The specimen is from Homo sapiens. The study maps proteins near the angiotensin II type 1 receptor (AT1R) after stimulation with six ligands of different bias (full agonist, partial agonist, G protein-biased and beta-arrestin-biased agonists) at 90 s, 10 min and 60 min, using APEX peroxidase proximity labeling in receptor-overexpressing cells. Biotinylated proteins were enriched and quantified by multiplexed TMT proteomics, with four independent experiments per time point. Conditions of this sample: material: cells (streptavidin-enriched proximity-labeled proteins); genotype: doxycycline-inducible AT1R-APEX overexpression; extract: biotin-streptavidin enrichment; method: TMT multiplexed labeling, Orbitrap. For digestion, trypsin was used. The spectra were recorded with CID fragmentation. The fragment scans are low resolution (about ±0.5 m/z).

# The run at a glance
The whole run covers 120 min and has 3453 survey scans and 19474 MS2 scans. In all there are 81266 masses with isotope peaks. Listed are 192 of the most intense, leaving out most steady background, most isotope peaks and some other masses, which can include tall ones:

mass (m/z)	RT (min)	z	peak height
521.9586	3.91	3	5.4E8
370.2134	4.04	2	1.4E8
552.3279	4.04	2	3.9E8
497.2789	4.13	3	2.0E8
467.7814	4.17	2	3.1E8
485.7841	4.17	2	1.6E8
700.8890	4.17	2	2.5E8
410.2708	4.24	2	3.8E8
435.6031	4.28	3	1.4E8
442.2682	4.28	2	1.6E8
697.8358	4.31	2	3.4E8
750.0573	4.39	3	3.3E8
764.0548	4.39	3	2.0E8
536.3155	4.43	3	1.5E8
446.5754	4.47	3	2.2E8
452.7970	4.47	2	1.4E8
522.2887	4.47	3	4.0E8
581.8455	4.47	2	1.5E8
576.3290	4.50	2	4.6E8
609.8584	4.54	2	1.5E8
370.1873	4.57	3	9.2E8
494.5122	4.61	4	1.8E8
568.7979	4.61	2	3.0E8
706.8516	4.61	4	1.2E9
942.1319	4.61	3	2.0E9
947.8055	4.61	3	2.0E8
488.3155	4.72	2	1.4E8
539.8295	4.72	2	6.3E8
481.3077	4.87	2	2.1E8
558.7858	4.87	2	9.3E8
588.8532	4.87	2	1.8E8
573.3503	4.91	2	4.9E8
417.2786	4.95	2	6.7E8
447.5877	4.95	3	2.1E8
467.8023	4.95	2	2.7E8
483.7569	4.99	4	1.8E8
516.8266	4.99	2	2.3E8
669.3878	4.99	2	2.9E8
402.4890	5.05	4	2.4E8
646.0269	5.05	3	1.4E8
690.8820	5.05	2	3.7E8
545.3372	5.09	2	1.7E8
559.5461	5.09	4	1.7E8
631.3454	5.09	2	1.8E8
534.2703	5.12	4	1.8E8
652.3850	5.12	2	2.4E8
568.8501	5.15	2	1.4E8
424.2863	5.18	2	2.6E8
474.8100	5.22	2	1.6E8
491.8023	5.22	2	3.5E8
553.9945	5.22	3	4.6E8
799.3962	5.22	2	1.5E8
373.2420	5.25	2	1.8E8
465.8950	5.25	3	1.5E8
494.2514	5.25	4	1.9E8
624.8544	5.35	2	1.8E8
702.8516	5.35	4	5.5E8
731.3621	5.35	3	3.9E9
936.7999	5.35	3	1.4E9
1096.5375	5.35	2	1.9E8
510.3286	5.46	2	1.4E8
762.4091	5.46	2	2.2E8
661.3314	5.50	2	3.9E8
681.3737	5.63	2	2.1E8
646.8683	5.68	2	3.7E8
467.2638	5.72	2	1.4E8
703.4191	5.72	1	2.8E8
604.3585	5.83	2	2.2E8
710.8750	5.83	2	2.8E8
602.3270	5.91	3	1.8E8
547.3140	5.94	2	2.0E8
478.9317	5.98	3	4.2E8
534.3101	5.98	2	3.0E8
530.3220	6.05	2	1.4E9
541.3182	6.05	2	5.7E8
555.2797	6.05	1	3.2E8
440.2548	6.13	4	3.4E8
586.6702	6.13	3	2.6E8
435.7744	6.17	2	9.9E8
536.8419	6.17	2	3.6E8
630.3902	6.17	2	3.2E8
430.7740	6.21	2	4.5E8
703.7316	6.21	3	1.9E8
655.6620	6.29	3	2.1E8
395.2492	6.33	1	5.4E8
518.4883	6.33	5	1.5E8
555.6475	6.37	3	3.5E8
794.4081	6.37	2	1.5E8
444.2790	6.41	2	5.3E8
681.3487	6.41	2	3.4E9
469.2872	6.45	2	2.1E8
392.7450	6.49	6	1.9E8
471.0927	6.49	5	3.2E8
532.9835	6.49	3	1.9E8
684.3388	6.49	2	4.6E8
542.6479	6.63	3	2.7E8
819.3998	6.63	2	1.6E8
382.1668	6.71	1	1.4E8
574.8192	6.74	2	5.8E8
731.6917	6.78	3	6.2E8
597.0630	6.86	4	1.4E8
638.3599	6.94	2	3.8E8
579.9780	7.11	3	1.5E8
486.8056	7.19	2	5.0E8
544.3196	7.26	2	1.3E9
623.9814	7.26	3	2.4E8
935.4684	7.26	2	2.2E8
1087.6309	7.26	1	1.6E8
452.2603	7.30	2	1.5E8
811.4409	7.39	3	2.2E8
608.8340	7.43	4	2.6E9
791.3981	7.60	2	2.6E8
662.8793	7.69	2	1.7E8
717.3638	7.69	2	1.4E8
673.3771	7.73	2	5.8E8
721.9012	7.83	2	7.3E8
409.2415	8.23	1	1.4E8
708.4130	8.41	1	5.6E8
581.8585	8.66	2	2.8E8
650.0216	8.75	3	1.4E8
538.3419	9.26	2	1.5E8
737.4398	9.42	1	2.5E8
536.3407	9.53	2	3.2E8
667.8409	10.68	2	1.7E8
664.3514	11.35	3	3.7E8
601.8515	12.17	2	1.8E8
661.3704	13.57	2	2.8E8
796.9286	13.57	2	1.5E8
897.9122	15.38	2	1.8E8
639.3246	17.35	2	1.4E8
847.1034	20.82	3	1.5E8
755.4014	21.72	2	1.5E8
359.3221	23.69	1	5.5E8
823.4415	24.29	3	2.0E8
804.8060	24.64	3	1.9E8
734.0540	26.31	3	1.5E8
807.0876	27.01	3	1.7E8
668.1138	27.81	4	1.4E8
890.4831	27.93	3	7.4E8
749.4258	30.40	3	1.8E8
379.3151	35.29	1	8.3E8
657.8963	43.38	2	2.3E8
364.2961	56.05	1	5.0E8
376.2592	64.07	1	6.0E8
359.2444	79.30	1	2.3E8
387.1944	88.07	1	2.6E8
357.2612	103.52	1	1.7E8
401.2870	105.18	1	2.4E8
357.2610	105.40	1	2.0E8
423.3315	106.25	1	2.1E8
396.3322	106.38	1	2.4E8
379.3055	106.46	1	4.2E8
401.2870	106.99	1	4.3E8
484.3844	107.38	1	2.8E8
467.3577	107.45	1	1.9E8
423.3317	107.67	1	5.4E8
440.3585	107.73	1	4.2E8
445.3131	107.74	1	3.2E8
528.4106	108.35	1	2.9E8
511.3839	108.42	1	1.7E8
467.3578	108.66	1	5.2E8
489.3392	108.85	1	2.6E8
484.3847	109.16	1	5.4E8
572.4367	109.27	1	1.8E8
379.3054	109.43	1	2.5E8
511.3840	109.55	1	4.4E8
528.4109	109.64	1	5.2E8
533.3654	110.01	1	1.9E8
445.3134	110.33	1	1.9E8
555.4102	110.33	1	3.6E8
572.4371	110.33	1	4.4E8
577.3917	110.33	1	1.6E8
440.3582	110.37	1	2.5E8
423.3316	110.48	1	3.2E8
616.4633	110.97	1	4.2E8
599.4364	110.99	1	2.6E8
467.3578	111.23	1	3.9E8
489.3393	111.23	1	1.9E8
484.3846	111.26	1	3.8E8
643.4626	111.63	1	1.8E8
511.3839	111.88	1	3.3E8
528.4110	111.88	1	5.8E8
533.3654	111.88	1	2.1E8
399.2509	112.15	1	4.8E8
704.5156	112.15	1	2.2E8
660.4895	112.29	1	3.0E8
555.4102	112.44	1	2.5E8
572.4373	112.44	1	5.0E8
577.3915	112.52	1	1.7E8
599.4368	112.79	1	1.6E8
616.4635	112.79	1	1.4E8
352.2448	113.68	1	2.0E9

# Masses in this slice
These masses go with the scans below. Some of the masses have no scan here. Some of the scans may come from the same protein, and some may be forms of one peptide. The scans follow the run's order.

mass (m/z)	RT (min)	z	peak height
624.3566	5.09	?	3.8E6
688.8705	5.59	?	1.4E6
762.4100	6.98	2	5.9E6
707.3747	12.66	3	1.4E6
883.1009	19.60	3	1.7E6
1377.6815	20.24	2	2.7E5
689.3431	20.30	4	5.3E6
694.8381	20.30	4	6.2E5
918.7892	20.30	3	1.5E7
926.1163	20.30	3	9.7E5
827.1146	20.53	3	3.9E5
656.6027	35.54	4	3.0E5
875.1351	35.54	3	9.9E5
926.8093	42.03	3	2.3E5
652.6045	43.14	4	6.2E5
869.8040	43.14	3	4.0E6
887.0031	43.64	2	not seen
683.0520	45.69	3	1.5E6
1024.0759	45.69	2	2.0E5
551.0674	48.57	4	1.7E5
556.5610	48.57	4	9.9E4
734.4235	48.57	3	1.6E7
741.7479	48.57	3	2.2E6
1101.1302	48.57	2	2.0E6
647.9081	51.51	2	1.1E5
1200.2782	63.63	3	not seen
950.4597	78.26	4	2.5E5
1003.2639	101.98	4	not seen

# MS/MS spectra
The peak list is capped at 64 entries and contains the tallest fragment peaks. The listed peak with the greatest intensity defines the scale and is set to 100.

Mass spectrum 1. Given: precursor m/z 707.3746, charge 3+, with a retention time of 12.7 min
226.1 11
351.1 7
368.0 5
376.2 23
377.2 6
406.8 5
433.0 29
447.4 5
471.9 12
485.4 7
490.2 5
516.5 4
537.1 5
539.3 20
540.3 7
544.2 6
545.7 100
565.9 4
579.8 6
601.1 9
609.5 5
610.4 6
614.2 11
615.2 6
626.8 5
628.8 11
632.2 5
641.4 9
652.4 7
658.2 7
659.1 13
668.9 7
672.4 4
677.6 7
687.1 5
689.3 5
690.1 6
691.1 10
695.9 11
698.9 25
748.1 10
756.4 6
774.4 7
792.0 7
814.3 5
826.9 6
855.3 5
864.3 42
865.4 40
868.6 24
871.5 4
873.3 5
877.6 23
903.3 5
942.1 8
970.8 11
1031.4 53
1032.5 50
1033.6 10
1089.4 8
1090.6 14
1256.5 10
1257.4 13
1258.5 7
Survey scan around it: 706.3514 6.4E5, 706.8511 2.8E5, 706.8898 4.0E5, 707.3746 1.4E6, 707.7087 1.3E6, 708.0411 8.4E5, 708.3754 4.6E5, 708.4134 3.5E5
Assigned peaks:
376.2	y1
539.3	y2
652.4	y3
864.3	y5
433.0	y5++
1089.4	y7
545.7	y7++
609.5	y8++
485.4	b3
614.2	b4
774.4	b5
903.3	b6
1031.4	b7
1256.5	b9
628.8	b9++
756.4	b5-H2O
377.2	y1 13C
540.3	y2 13C
615.2	b4 13C
ID: [+229.1629]-AAIEC[+57.0215]EQPQPDLYK[+229.1629] (confidence 99%)
Source protein: Phospholipid-transporting ATPase IG (ATP11C, Q8NB49)

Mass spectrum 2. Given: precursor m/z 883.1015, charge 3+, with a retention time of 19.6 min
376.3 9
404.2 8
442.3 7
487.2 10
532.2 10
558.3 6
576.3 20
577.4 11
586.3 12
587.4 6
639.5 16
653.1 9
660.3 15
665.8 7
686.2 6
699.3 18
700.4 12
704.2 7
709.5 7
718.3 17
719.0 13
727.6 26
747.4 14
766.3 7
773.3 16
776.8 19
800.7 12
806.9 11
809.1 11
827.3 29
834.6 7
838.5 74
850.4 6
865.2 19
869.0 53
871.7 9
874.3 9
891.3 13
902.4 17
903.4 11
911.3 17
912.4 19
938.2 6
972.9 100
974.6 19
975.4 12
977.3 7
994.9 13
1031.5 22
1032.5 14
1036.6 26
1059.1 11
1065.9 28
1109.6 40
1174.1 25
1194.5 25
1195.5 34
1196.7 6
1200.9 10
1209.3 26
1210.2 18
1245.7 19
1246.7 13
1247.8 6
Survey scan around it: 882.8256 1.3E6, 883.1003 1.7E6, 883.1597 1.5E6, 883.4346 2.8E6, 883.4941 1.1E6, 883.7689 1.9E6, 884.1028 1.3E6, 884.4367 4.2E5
Assigned peaks:
404.2	y4
532.2	y5
660.3	y6
773.3	y7
902.4	y8
1031.5	y9
1194.5	y10
827.3	y12++
891.3	y13++
972.9	y14++
1065.9	y15++
1209.3	y18++
704.2	b6
727.6	b10++
809.1	b11++
938.2	b13++
686.2	b6-H2O
977.3	b8-H2O
718.3	b10-H2O++
776.8	y11++ or y17-H2O+++
903.4	y8 13C
1032.5	y9 13C
ID: TEAESWYQTK[+229.1629]YEELQQTAGR (confidence 99%)
Source protein: Keratin, type II cytoskeletal 5 (KRT5, P13647) (or a close relative), a common contaminant

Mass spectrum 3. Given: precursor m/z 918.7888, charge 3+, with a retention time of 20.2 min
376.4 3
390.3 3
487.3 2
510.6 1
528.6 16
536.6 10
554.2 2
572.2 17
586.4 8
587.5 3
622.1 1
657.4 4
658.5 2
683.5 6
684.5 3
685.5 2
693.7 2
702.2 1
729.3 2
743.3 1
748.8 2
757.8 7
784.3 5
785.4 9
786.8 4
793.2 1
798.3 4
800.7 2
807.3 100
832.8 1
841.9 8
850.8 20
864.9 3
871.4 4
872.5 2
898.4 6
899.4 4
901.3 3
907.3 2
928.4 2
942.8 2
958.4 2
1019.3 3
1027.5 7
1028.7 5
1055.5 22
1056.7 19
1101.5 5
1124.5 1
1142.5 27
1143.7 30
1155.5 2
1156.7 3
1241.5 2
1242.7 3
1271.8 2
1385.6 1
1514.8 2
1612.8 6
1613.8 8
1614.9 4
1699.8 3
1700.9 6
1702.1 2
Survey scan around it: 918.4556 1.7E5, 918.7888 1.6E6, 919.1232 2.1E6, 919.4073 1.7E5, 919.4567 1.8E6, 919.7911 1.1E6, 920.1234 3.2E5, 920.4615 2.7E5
Assigned peaks:
376.4	y1
536.6	y2
683.5	y3
784.3	y4
871.4	y5
1055.5	y7
528.6	y7++
1142.5	y8
572.2	y8++
1241.5	y9
390.3	b1
586.4	b3
657.4	b4
785.4	b5
898.4	b6
1027.5	b7
1155.5	b8
1385.6	b10
1612.8	b12
807.3	b12++
1699.8	b13
850.8	b13++
587.5	b3 13C
658.5	b4 13C
872.5	y5 13C
899.4	b6 13C
1028.7	b7 13C
ID: [+229.1629]-C[+57.0215]PVAQLEQDDQVSPSSTFC[+57.0215]K[+229.1629] (confidence 99%)
Source protein: Beta-arrestin-2 (ARRB2, P32121)

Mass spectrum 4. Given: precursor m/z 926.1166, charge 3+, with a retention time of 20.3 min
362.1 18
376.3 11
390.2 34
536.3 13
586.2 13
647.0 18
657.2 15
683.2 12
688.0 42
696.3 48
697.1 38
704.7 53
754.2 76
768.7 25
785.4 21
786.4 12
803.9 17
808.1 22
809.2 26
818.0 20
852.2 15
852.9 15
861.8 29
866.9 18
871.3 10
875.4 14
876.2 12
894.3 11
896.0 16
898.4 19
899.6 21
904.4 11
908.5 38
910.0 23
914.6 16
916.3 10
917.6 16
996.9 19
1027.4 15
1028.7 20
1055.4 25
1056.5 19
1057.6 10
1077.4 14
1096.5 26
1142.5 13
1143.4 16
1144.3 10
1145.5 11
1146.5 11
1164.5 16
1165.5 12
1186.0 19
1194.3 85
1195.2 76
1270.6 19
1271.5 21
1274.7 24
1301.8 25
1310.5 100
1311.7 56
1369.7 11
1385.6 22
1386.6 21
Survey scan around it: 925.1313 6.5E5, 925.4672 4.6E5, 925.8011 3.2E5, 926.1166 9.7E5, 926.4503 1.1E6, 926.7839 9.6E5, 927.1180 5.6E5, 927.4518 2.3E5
Against scan 3, the neutral mass is about 21.98 Da heavier. The peaks in common include that scan's b6, b7, y1, y2, y3, y5, y7 and y8. Shifted by that mass, divided by the ion's charge: that scan's b12++ to 818.0.
Assigned peaks:
376.3	y1
536.3	y2
683.2	y3
871.3	y5
1055.4	y7
1142.5	y8
1369.7	y10
754.2	y11++
875.4	y13++
1096.5	y17++
1145.5	y18++
1194.3	y19++
390.2	b1
586.2	b3
657.2	b4
785.4	b5
898.4	b6
1027.4	b7
1270.6	b9
704.7	b10++
768.7	b11++
818.0	b12++
910.0	b14++
362.1	a1
996.9	b16++ or y15++
786.4	b5 13C
1056.5	y7 13C
ID: [+229.1629]-C[+57.0215]PVAQLEQDDQVSPSSTFC[+57.0215]K[+229.1629] + a sodium ion in place of a proton (+21.982 Da) (site open) (confidence 90%)
Source protein: Beta-arrestin-2 (ARRB2, P32121)

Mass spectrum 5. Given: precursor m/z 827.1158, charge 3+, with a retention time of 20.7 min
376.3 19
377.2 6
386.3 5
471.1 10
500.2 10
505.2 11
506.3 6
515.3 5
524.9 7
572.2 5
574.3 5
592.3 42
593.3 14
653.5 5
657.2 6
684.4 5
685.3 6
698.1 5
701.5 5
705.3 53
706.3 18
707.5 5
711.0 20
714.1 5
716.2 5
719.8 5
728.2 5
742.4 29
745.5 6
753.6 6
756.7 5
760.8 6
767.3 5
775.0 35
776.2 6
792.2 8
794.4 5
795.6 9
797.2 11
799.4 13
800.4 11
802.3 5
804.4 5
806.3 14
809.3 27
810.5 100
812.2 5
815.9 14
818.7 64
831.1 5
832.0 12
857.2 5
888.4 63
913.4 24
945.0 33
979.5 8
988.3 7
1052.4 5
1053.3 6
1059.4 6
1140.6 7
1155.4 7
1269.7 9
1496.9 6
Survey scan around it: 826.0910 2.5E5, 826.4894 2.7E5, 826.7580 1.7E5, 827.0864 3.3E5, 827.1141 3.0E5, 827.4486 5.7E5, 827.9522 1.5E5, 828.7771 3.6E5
Assigned peaks:
376.3	y1
505.2	y2
592.3	y3
818.7	y5
471.1	b2
802.3	b5
653.5	b9++
711.0	b10++
775.0	b11++
1052.4	b16++
574.3	y3-H2O
913.4	y6-H2O
705.3	y4 or b4
888.4	y13++ or b13++
377.2	y1 13C
593.3	y3 13C
ID: [+229.1629]-LQPHPMDEQDQLLLSEK[+229.1629] (confidence 99%)
Source protein: Isoform 3 of Protein RUFY3 (RUFY3, Q7L099-3) (or a close relative)

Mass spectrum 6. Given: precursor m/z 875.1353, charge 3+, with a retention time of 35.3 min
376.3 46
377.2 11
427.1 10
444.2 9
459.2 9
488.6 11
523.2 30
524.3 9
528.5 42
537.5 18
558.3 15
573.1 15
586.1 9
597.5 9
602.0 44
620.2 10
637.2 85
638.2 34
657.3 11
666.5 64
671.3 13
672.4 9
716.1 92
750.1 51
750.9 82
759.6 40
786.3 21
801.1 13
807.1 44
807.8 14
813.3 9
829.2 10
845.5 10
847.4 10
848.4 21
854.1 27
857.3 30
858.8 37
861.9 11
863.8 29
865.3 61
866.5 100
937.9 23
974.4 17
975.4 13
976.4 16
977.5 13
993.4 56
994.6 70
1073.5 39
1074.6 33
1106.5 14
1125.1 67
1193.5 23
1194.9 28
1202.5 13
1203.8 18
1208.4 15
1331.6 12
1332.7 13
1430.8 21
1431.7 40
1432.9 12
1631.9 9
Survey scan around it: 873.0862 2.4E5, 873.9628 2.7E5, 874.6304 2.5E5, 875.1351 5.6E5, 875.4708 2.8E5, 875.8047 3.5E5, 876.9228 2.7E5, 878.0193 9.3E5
Assigned peaks:
376.3	y1
523.2	y2
637.2	y3
750.1	y4
865.3	y5
993.4	y6
1106.5	y7
1193.5	y8
597.5	y8++
558.3	b3
671.3	b4
786.3	b5
974.4	b7
1073.5	b8
1202.5	b9
602.0	b9++
1331.6	b10
666.5	b10++
1430.8	b11
716.1	b11++
759.6	b12++
937.9	b15++
620.2	y3-NH3
847.4	y5-H2O
848.4	y5-NH3
976.4	y6-NH3
657.3	b10-H2O++
807.1	b13-H2O++
377.2	y1 13C
524.3	y2 13C
638.2	y3 13C
975.4	b7 13C
1074.6	b8 13C
ID: [+229.1629]-VTQLDSTVEEVSLQDINM[+15.9949]K[+229.1629] (confidence 99%)
Source protein: Actin-binding protein WASF3 (WASF3, Q9UPY6)

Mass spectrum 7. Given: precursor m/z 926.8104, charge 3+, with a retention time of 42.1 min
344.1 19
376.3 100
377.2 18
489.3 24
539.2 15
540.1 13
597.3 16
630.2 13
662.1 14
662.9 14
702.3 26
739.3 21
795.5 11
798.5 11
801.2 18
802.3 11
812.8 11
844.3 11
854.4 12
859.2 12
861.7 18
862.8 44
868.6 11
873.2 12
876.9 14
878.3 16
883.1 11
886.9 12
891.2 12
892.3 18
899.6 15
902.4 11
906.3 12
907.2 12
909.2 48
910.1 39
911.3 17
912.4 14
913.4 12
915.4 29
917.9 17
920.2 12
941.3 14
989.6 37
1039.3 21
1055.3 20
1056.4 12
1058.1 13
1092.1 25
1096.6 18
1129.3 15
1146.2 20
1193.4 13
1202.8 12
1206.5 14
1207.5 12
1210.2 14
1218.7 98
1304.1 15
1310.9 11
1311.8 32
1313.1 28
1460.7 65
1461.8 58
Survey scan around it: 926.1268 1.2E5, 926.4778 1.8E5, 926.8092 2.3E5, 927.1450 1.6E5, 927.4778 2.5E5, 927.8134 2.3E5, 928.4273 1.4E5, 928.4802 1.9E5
Assigned peaks:
376.3	y1
489.3	y2
702.3	y4
862.8	y13++
920.2	y14++
344.1	b1
597.3	b4
1055.3	b9
1206.5	b10
739.3	b13++
989.6	b17++
630.2	b11-H2O++
377.2	y1 13C
1056.4	b9 13C
1207.5	b10 13C
ID: [+229.1629]-NPGVGNGDDEAAELMQQVNVLK[+229.1629] with a sodium ion in place of a proton (+21.982 Da); the site is not settled (confidence 40%)
Source protein: Microtubule-associated protein RP/EB family member 1 (MAPRE1, Q15691), if the peptide is right

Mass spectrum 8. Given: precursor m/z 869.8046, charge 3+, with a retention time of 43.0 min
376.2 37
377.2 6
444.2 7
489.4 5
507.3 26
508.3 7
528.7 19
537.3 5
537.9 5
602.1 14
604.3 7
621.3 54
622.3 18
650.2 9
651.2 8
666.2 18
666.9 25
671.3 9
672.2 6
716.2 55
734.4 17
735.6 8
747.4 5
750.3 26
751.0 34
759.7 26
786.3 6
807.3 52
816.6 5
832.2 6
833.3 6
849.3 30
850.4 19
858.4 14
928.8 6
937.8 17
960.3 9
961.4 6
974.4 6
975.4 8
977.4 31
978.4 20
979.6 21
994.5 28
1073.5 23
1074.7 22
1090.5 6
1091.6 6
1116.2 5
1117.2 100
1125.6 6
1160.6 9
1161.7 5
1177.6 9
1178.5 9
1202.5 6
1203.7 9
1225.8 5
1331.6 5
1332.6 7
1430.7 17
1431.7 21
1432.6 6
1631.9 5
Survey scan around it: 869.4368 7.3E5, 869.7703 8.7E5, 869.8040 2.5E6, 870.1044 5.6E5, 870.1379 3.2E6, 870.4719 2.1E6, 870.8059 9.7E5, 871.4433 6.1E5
Compared with scan 6, the neutral mass is about 15.99 Da lighter. Shared peaks include scan 6's b9, b9++, b10, b10++, b11, b11++, b15++ and y1. Moved by the same mass: scan 6's y2 to 507.3, y3 to 621.3, y4 to 734.4, y5 to 849.3, y6 to 977.4.
Assigned peaks:
376.2	y1
507.3	y2
621.3	y3
734.4	y4
849.3	y5
977.4	y6
1090.5	y7
1177.6	y8
671.3	b4
786.3	b5
974.4	b7
1202.5	b9
602.1	b9++
1331.6	b10
666.2	b10++
1430.7	b11
716.2	b11++
937.8	b15++
994.5	b16++
604.3	y3-NH3
1160.6	y8-NH3
750.3	b12-H2O++
1073.5	b8 or y7-NH3
377.2	y1 13C
508.3	y2 13C
622.3	y3 13C
735.6	y4 13C
850.4	y5 13C
978.4	y6 13C
1161.7	y8-NH3 13C
ID: [+229.1629]-VTQLDSTVEEVSLQDINMK[+229.1629] (confidence 99%)
Source protein: Actin-binding protein WASF3 (WASF3, Q9UPY6)

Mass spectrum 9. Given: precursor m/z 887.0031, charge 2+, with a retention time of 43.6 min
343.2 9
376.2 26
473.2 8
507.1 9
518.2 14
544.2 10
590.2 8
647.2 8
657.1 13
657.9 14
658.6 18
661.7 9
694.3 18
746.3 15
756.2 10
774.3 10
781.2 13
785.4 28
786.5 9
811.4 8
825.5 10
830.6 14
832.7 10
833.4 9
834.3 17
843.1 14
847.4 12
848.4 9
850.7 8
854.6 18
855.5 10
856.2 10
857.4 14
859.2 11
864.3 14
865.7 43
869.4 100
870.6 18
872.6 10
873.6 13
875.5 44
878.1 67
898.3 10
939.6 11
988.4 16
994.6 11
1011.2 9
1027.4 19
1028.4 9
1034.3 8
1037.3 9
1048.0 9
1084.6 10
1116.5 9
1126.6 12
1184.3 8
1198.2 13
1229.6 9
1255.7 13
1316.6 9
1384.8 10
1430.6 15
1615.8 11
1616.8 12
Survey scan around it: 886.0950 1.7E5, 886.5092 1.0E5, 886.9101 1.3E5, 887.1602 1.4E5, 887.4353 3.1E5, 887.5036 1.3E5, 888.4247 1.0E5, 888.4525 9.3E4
Assigned peaks:
518.2	y4
647.2	y5
746.3	y6
875.5	y7
988.4	y8
1116.5	y9
1229.6	y10
1316.6	y11
1430.6	y12
343.2	b1
544.2	b3
657.1	b4
785.4	b5
898.3	b6
1027.4	b7
1126.6	b8
1255.7	b9
1384.8	b10
857.4	y7-H2O
878.1	precursor-H2O++
786.5	b5 13C
1028.4	b7 13C
ID: [+229.1629]-INSLQLEVEELTR (confidence 99%)
Source protein: Isoform 3 of Protein RUFY3 (RUFY3, Q7L099-3) (or a close relative)

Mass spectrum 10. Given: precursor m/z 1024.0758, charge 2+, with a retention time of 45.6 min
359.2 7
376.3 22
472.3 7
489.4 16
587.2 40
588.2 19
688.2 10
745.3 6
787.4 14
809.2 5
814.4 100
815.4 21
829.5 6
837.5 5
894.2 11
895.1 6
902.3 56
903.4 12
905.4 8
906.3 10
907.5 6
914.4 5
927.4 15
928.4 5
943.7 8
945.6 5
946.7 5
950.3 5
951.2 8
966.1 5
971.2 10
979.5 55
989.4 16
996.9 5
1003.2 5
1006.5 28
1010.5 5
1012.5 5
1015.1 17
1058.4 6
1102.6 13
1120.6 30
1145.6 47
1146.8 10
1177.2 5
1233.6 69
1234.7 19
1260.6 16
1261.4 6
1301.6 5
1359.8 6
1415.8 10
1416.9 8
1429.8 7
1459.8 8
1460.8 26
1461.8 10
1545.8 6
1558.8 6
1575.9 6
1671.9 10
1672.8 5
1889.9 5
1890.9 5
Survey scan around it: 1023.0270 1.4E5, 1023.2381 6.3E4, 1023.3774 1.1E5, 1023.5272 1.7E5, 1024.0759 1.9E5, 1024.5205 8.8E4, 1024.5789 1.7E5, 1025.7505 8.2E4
Assigned peaks:
376.3	y1
489.4	y2
814.4	y5
927.4	y6
1058.4	y7
1145.6	y8
1260.6	y9
1359.8	y10
1460.8	y11
1575.9	y12
587.2	b3
688.2	b4
787.4	b5
902.3	b6
989.4	b7
1120.6	b8
1233.6	b9
1459.8	b11
1671.9	b13
1102.6	b8-H2O
1015.1	precursor-H2O++
815.4	y5 13C
903.4	b6 13C
928.4	y6 13C
1146.8	y8 13C
1234.7	b9 13C
1261.4	y9 13C
1461.8	y11 13C
1672.8	b13 13C
ID: [+229.1629]-ELDTVDSMIPEVIK[+229.1629] (confidence 99%)
Source protein: Multidrug resistance-associated protein 1 (ABCC1, P33527)

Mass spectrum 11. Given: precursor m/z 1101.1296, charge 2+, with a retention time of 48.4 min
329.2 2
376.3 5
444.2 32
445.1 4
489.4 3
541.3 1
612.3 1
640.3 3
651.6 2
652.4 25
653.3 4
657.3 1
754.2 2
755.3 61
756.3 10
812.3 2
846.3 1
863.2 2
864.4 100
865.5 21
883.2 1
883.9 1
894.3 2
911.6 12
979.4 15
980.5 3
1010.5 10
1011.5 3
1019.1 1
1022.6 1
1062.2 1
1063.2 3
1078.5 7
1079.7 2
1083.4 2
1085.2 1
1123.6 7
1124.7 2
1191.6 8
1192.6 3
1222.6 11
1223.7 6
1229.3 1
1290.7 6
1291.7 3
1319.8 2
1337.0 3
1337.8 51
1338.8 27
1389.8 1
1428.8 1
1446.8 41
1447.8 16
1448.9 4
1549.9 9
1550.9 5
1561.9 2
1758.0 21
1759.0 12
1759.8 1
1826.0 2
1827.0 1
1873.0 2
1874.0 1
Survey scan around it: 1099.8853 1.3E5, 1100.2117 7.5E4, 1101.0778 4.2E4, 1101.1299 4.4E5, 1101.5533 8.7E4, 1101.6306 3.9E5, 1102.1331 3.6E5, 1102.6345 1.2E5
Assigned peaks:
376.3	y1
489.4	y2
652.4	y3
864.4	y5
979.4	y6
1078.5	y7
1191.6	y8
1290.7	y9
1446.8	y11
1561.9	y12
1758.0	y14
444.2	b2
640.3	b4
755.3	b5
812.3	b6
911.6	b7
1010.5	b8
1123.6	b9
1222.6	b10
1337.8	b11
1549.9	b13
1826.0	b15
445.1	b2 13C
653.3	y3 13C
756.3	b5 13C
865.5	y5 13C
980.5	y6 13C
1011.5	b8 13C
1124.7	b9 13C
1192.6	y8 13C
1223.7	b10 13C
1291.7	y9 13C
1338.8	b11 13C
1447.8	y11 13C
1550.9	b13 13C
1759.0	y14 13C
1827.0	b15 13C
ID: [+229.1629]-VDPVDGVVLVDPDYLK[+229.1629] (confidence 99%)
Source protein: Beta-arrestin-2 (ARRB2, P32121)

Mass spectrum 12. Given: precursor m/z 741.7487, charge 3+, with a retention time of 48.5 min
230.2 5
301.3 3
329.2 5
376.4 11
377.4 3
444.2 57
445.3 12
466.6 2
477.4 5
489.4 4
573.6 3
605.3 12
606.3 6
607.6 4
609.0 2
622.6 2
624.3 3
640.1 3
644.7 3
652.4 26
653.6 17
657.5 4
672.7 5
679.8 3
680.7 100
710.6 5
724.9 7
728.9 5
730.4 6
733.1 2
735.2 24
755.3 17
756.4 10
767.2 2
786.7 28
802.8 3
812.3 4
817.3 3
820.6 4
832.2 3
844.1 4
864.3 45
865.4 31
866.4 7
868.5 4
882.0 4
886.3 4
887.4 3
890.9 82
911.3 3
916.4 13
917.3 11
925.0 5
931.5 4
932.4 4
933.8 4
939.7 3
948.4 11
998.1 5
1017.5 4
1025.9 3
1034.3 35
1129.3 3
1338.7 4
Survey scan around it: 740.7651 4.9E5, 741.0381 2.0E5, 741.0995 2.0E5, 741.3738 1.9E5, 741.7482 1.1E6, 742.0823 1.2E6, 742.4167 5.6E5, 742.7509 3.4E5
Against scan 11, the neutral mass is about 21.98 Da heavier. Recurring here: scan 11's b2, b5, b6, b7, y1, y2, y3 and y5.
Assigned peaks:
376.4	y1
489.4	y2
652.4	y3
864.3	y5
735.2	y11++
890.9	y14++
948.4	y15++
329.2	b1
444.2	b2
755.3	b5
812.3	b6
911.3	b7
680.7	b11++
728.9	b12++
786.7	b13++
301.3	a1
377.4	y1 13C
445.3	b2 13C
756.4	b5 13C
865.4	y5 13C
ID: [+229.1629]-VDPVDGVVLVDPDYLK[+229.1629] + a sodium ion in place of a proton (+21.982 Da) (site open) (confidence 90%)
Source protein: Beta-arrestin-2 (ARRB2, P32121)

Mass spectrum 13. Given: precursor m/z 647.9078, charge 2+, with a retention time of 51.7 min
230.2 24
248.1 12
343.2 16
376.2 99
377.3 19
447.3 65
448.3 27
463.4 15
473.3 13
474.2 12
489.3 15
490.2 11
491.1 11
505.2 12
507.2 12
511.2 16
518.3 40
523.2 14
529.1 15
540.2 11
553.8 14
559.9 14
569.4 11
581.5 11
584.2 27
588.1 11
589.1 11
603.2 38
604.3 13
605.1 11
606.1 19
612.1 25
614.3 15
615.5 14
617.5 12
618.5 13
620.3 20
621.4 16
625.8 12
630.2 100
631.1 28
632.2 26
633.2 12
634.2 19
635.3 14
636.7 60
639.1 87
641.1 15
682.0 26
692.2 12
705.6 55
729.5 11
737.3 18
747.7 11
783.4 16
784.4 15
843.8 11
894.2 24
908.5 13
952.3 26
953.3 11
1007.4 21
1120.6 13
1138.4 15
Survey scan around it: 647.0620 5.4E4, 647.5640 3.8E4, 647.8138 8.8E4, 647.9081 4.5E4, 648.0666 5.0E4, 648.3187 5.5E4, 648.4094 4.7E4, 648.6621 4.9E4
Assigned peaks:
529.1	y4
692.2	y5
952.3	y7
343.2	b1
603.2	b3
894.2	b5
1007.4	b6
1120.6	b7
639.1	precursor-H2O++
604.3	b3 13C
953.3	y7 13C
ID: [+229.1629]-LFLYQILR (confidence 90%)
Source protein: Cyclin-dependent kinase 17 (CDK17, Q00537)

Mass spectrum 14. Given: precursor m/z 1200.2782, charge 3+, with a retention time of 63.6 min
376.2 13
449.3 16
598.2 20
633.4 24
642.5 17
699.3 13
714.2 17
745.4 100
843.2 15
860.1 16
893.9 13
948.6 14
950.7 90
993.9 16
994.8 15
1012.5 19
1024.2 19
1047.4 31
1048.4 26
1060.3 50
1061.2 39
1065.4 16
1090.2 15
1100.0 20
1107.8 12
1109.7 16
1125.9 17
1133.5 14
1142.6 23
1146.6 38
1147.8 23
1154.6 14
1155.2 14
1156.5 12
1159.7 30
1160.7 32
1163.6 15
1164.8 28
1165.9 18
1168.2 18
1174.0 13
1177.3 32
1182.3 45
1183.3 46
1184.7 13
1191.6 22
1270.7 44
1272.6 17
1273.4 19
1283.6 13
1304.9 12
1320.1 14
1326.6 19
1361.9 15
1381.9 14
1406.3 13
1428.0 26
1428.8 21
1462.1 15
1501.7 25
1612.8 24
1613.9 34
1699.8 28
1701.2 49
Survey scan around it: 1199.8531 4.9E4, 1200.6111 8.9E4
Assigned peaks:
598.2	y5
745.4	y6
1159.7	y10
1272.6	y11
1612.8	y14
1699.8	y15
1024.2	y27+++
1047.4	b8
1146.6	b9
1283.6	b10
642.5	b10++
699.3	b11++
950.7	b15++
993.9	b16++
1428.0	b24++
948.6	y17-H2O++
1048.4	b8 13C
ID: [+229.1629]-LGEGQFGEVHLC[+57.0215]EVDSPQDLVSLDFPLNVR (confidence 90%)
Source protein: Epithelial discoidin domain-containing receptor 1 (DDR1, Q08345)

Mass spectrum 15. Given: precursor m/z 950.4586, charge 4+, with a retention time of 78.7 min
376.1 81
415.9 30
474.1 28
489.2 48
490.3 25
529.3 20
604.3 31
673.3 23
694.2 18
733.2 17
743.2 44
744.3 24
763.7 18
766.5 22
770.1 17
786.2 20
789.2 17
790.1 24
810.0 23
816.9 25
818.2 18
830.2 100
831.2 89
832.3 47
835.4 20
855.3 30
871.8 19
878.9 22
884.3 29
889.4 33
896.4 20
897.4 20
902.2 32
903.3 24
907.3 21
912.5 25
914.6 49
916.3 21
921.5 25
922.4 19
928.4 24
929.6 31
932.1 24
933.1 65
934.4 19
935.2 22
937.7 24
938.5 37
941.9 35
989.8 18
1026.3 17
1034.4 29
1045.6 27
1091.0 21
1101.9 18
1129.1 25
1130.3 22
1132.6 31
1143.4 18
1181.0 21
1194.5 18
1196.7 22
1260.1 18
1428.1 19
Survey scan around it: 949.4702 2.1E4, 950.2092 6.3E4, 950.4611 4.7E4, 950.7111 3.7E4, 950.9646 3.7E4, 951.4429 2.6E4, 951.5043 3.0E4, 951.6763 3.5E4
Assigned peaks:
376.1	y1
489.2	y2
604.3	y3
733.2	y4
830.2	y5
1045.6	y16++
529.3	b2
743.2	b4
928.4	y6-NH3
415.9	y5++ or b5++
744.3	b4 13C
ID: [+229.1629]-LWTLSANDMEDDSMDLIDSDELLDPEDLK[+229.1629] as its M+2 isotope (confidence 60%) or [+229.1629]-LWTLSAN[+0.9840]DMEDDSMDLIDSDELLDPEDLK[+229.1629] as its M+1 isotope (confidence 25%)
The extra dalton could be deamidation or an isotope peak.
Source protein: Anamorsin (CIAPIN1, Q6FI81)

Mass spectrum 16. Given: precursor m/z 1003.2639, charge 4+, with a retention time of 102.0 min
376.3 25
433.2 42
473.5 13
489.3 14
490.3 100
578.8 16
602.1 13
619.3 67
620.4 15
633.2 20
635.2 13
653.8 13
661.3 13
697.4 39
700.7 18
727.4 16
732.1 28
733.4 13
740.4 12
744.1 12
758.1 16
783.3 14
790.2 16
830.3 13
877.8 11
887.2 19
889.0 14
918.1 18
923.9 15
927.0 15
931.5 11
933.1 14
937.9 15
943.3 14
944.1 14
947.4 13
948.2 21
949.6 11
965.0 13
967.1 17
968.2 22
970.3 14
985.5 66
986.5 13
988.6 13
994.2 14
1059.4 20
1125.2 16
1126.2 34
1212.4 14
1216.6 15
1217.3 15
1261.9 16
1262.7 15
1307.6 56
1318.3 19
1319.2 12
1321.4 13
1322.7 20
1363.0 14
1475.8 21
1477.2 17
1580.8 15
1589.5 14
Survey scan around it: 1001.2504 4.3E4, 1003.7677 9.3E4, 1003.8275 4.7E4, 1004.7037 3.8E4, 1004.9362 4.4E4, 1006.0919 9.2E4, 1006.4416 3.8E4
Assigned peaks:
376.3	y1
433.2	y2
490.3	y3
619.3	y4
1216.6	y21++
830.3	b6
931.5	b7
1126.2	b19++
1261.9	b22++
1318.3	b23++
1589.5	b28++
1059.4	b8 or y18++
620.4	y4 13C
ID: [+229.1629]-LSLSAETQDFAGESEVDEIEAALSNLEVTLEGGK[+229.1629] (confidence 90%)
Source protein: Fermitin family homolog 1 (FERMT1, Q9BQL6)

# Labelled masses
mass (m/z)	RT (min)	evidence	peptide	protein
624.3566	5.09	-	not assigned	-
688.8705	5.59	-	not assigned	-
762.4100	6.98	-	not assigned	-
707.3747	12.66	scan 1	[+229.1629]-AAIEC[+57.0215]EQPQPDLYK[+229.1629]	ATP11C
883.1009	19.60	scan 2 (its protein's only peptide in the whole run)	TEAESWYQTK[+229.1629]YEELQQTAGR	KRT5 (or a close relative), a contaminant (rests on one peptide)
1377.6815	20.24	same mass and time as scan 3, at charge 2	[+229.1629]-C[+57.0215]PVAQLEQDDQVSPSSTFC[+57.0215]K[+229.1629]	ARRB2
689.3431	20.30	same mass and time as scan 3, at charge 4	[+229.1629]-C[+57.0215]PVAQLEQDDQVSPSSTFC[+57.0215]K[+229.1629]	ARRB2
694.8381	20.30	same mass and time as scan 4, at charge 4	[+229.1629]-C[+57.0215]PVAQLEQDDQVSPSSTFC[+57.0215]K[+229.1629] and a sodium ion in place of a proton (+21.982 Da), position not fixed by the fragments	ARRB2
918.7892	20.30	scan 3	[+229.1629]-C[+57.0215]PVAQLEQDDQVSPSSTFC[+57.0215]K[+229.1629]	ARRB2
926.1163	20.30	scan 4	[+229.1629]-C[+57.0215]PVAQLEQDDQVSPSSTFC[+57.0215]K[+229.1629] + a sodium ion in place of a proton (+21.982 Da) (site open)	ARRB2
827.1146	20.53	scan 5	[+229.1629]-LQPHPMDEQDQLLLSEK[+229.1629]	RUFY3 (or a close relative)
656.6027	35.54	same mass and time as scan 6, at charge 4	[+229.1629]-VTQLDSTVEEVSLQDINM[+15.9949]K[+229.1629]	WASF3
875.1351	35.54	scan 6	[+229.1629]-VTQLDSTVEEVSLQDINM[+15.9949]K[+229.1629]	WASF3
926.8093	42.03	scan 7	[+229.1629]-NPGVGNGDDEAAELMQQVNVLK[+229.1629] with a sodium ion in place of a proton (+21.982 Da); the site is not settled (only a guess)	MAPRE1, if the peptide is right
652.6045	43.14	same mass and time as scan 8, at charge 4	[+229.1629]-VTQLDSTVEEVSLQDINMK[+229.1629]	WASF3
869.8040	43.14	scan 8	[+229.1629]-VTQLDSTVEEVSLQDINMK[+229.1629]	WASF3
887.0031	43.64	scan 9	[+229.1629]-INSLQLEVEELTR	RUFY3 (or a close relative)
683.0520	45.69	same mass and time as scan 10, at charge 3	[+229.1629]-ELDTVDSMIPEVIK[+229.1629]	ABCC1
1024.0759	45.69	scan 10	[+229.1629]-ELDTVDSMIPEVIK[+229.1629]	ABCC1
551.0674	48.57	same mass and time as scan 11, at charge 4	[+229.1629]-VDPVDGVVLVDPDYLK[+229.1629]	ARRB2
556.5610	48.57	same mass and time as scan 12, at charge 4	[+229.1629]-VDPVDGVVLVDPDYLK[+229.1629] with a sodium ion in place of a proton (+21.982 Da); the site is not settled	ARRB2
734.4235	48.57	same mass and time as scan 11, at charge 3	[+229.1629]-VDPVDGVVLVDPDYLK[+229.1629]	ARRB2
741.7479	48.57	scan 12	[+229.1629]-VDPVDGVVLVDPDYLK[+229.1629] plus a sodium ion in place of a proton (+21.982 Da), site not determined	ARRB2
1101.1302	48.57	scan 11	[+229.1629]-VDPVDGVVLVDPDYLK[+229.1629]	ARRB2
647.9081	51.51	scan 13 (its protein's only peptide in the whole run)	[+229.1629]-LFLYQILR	CDK17 (rests on one peptide)
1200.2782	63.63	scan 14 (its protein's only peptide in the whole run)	[+229.1629]-LGEGQFGEVHLC[+57.0215]EVDSPQDLVSLDFPLNVR	DDR1 (rests on one peptide)
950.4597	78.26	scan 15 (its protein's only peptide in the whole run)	[+229.1629]-LWTLSANDMEDDSMDLIDSDELLDPEDLK[+229.1629] as its M+2 isotope (uncertain)	CIAPIN1 (rests on one peptide)
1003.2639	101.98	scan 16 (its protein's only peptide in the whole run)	[+229.1629]-LSLSAETQDFAGESEVDEIEAALSNLEVTLEGGK[+229.1629]	FERMT1 (rests on one peptide)

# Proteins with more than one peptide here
- Scans 3, 4, 11 and 12: 2 peptides of Beta-arrestin-2 (ARRB2, P32121). These scans cover residues 35-50 and 252-271 of its 409 residues.
- Scans 5 and 9: 2 peptides of Isoform 3 of Protein RUFY3 (RUFY3, Q7L099-3). These scans cover residues 472-484 and 542-558 of its 620 residues. Each could also come from a close relative.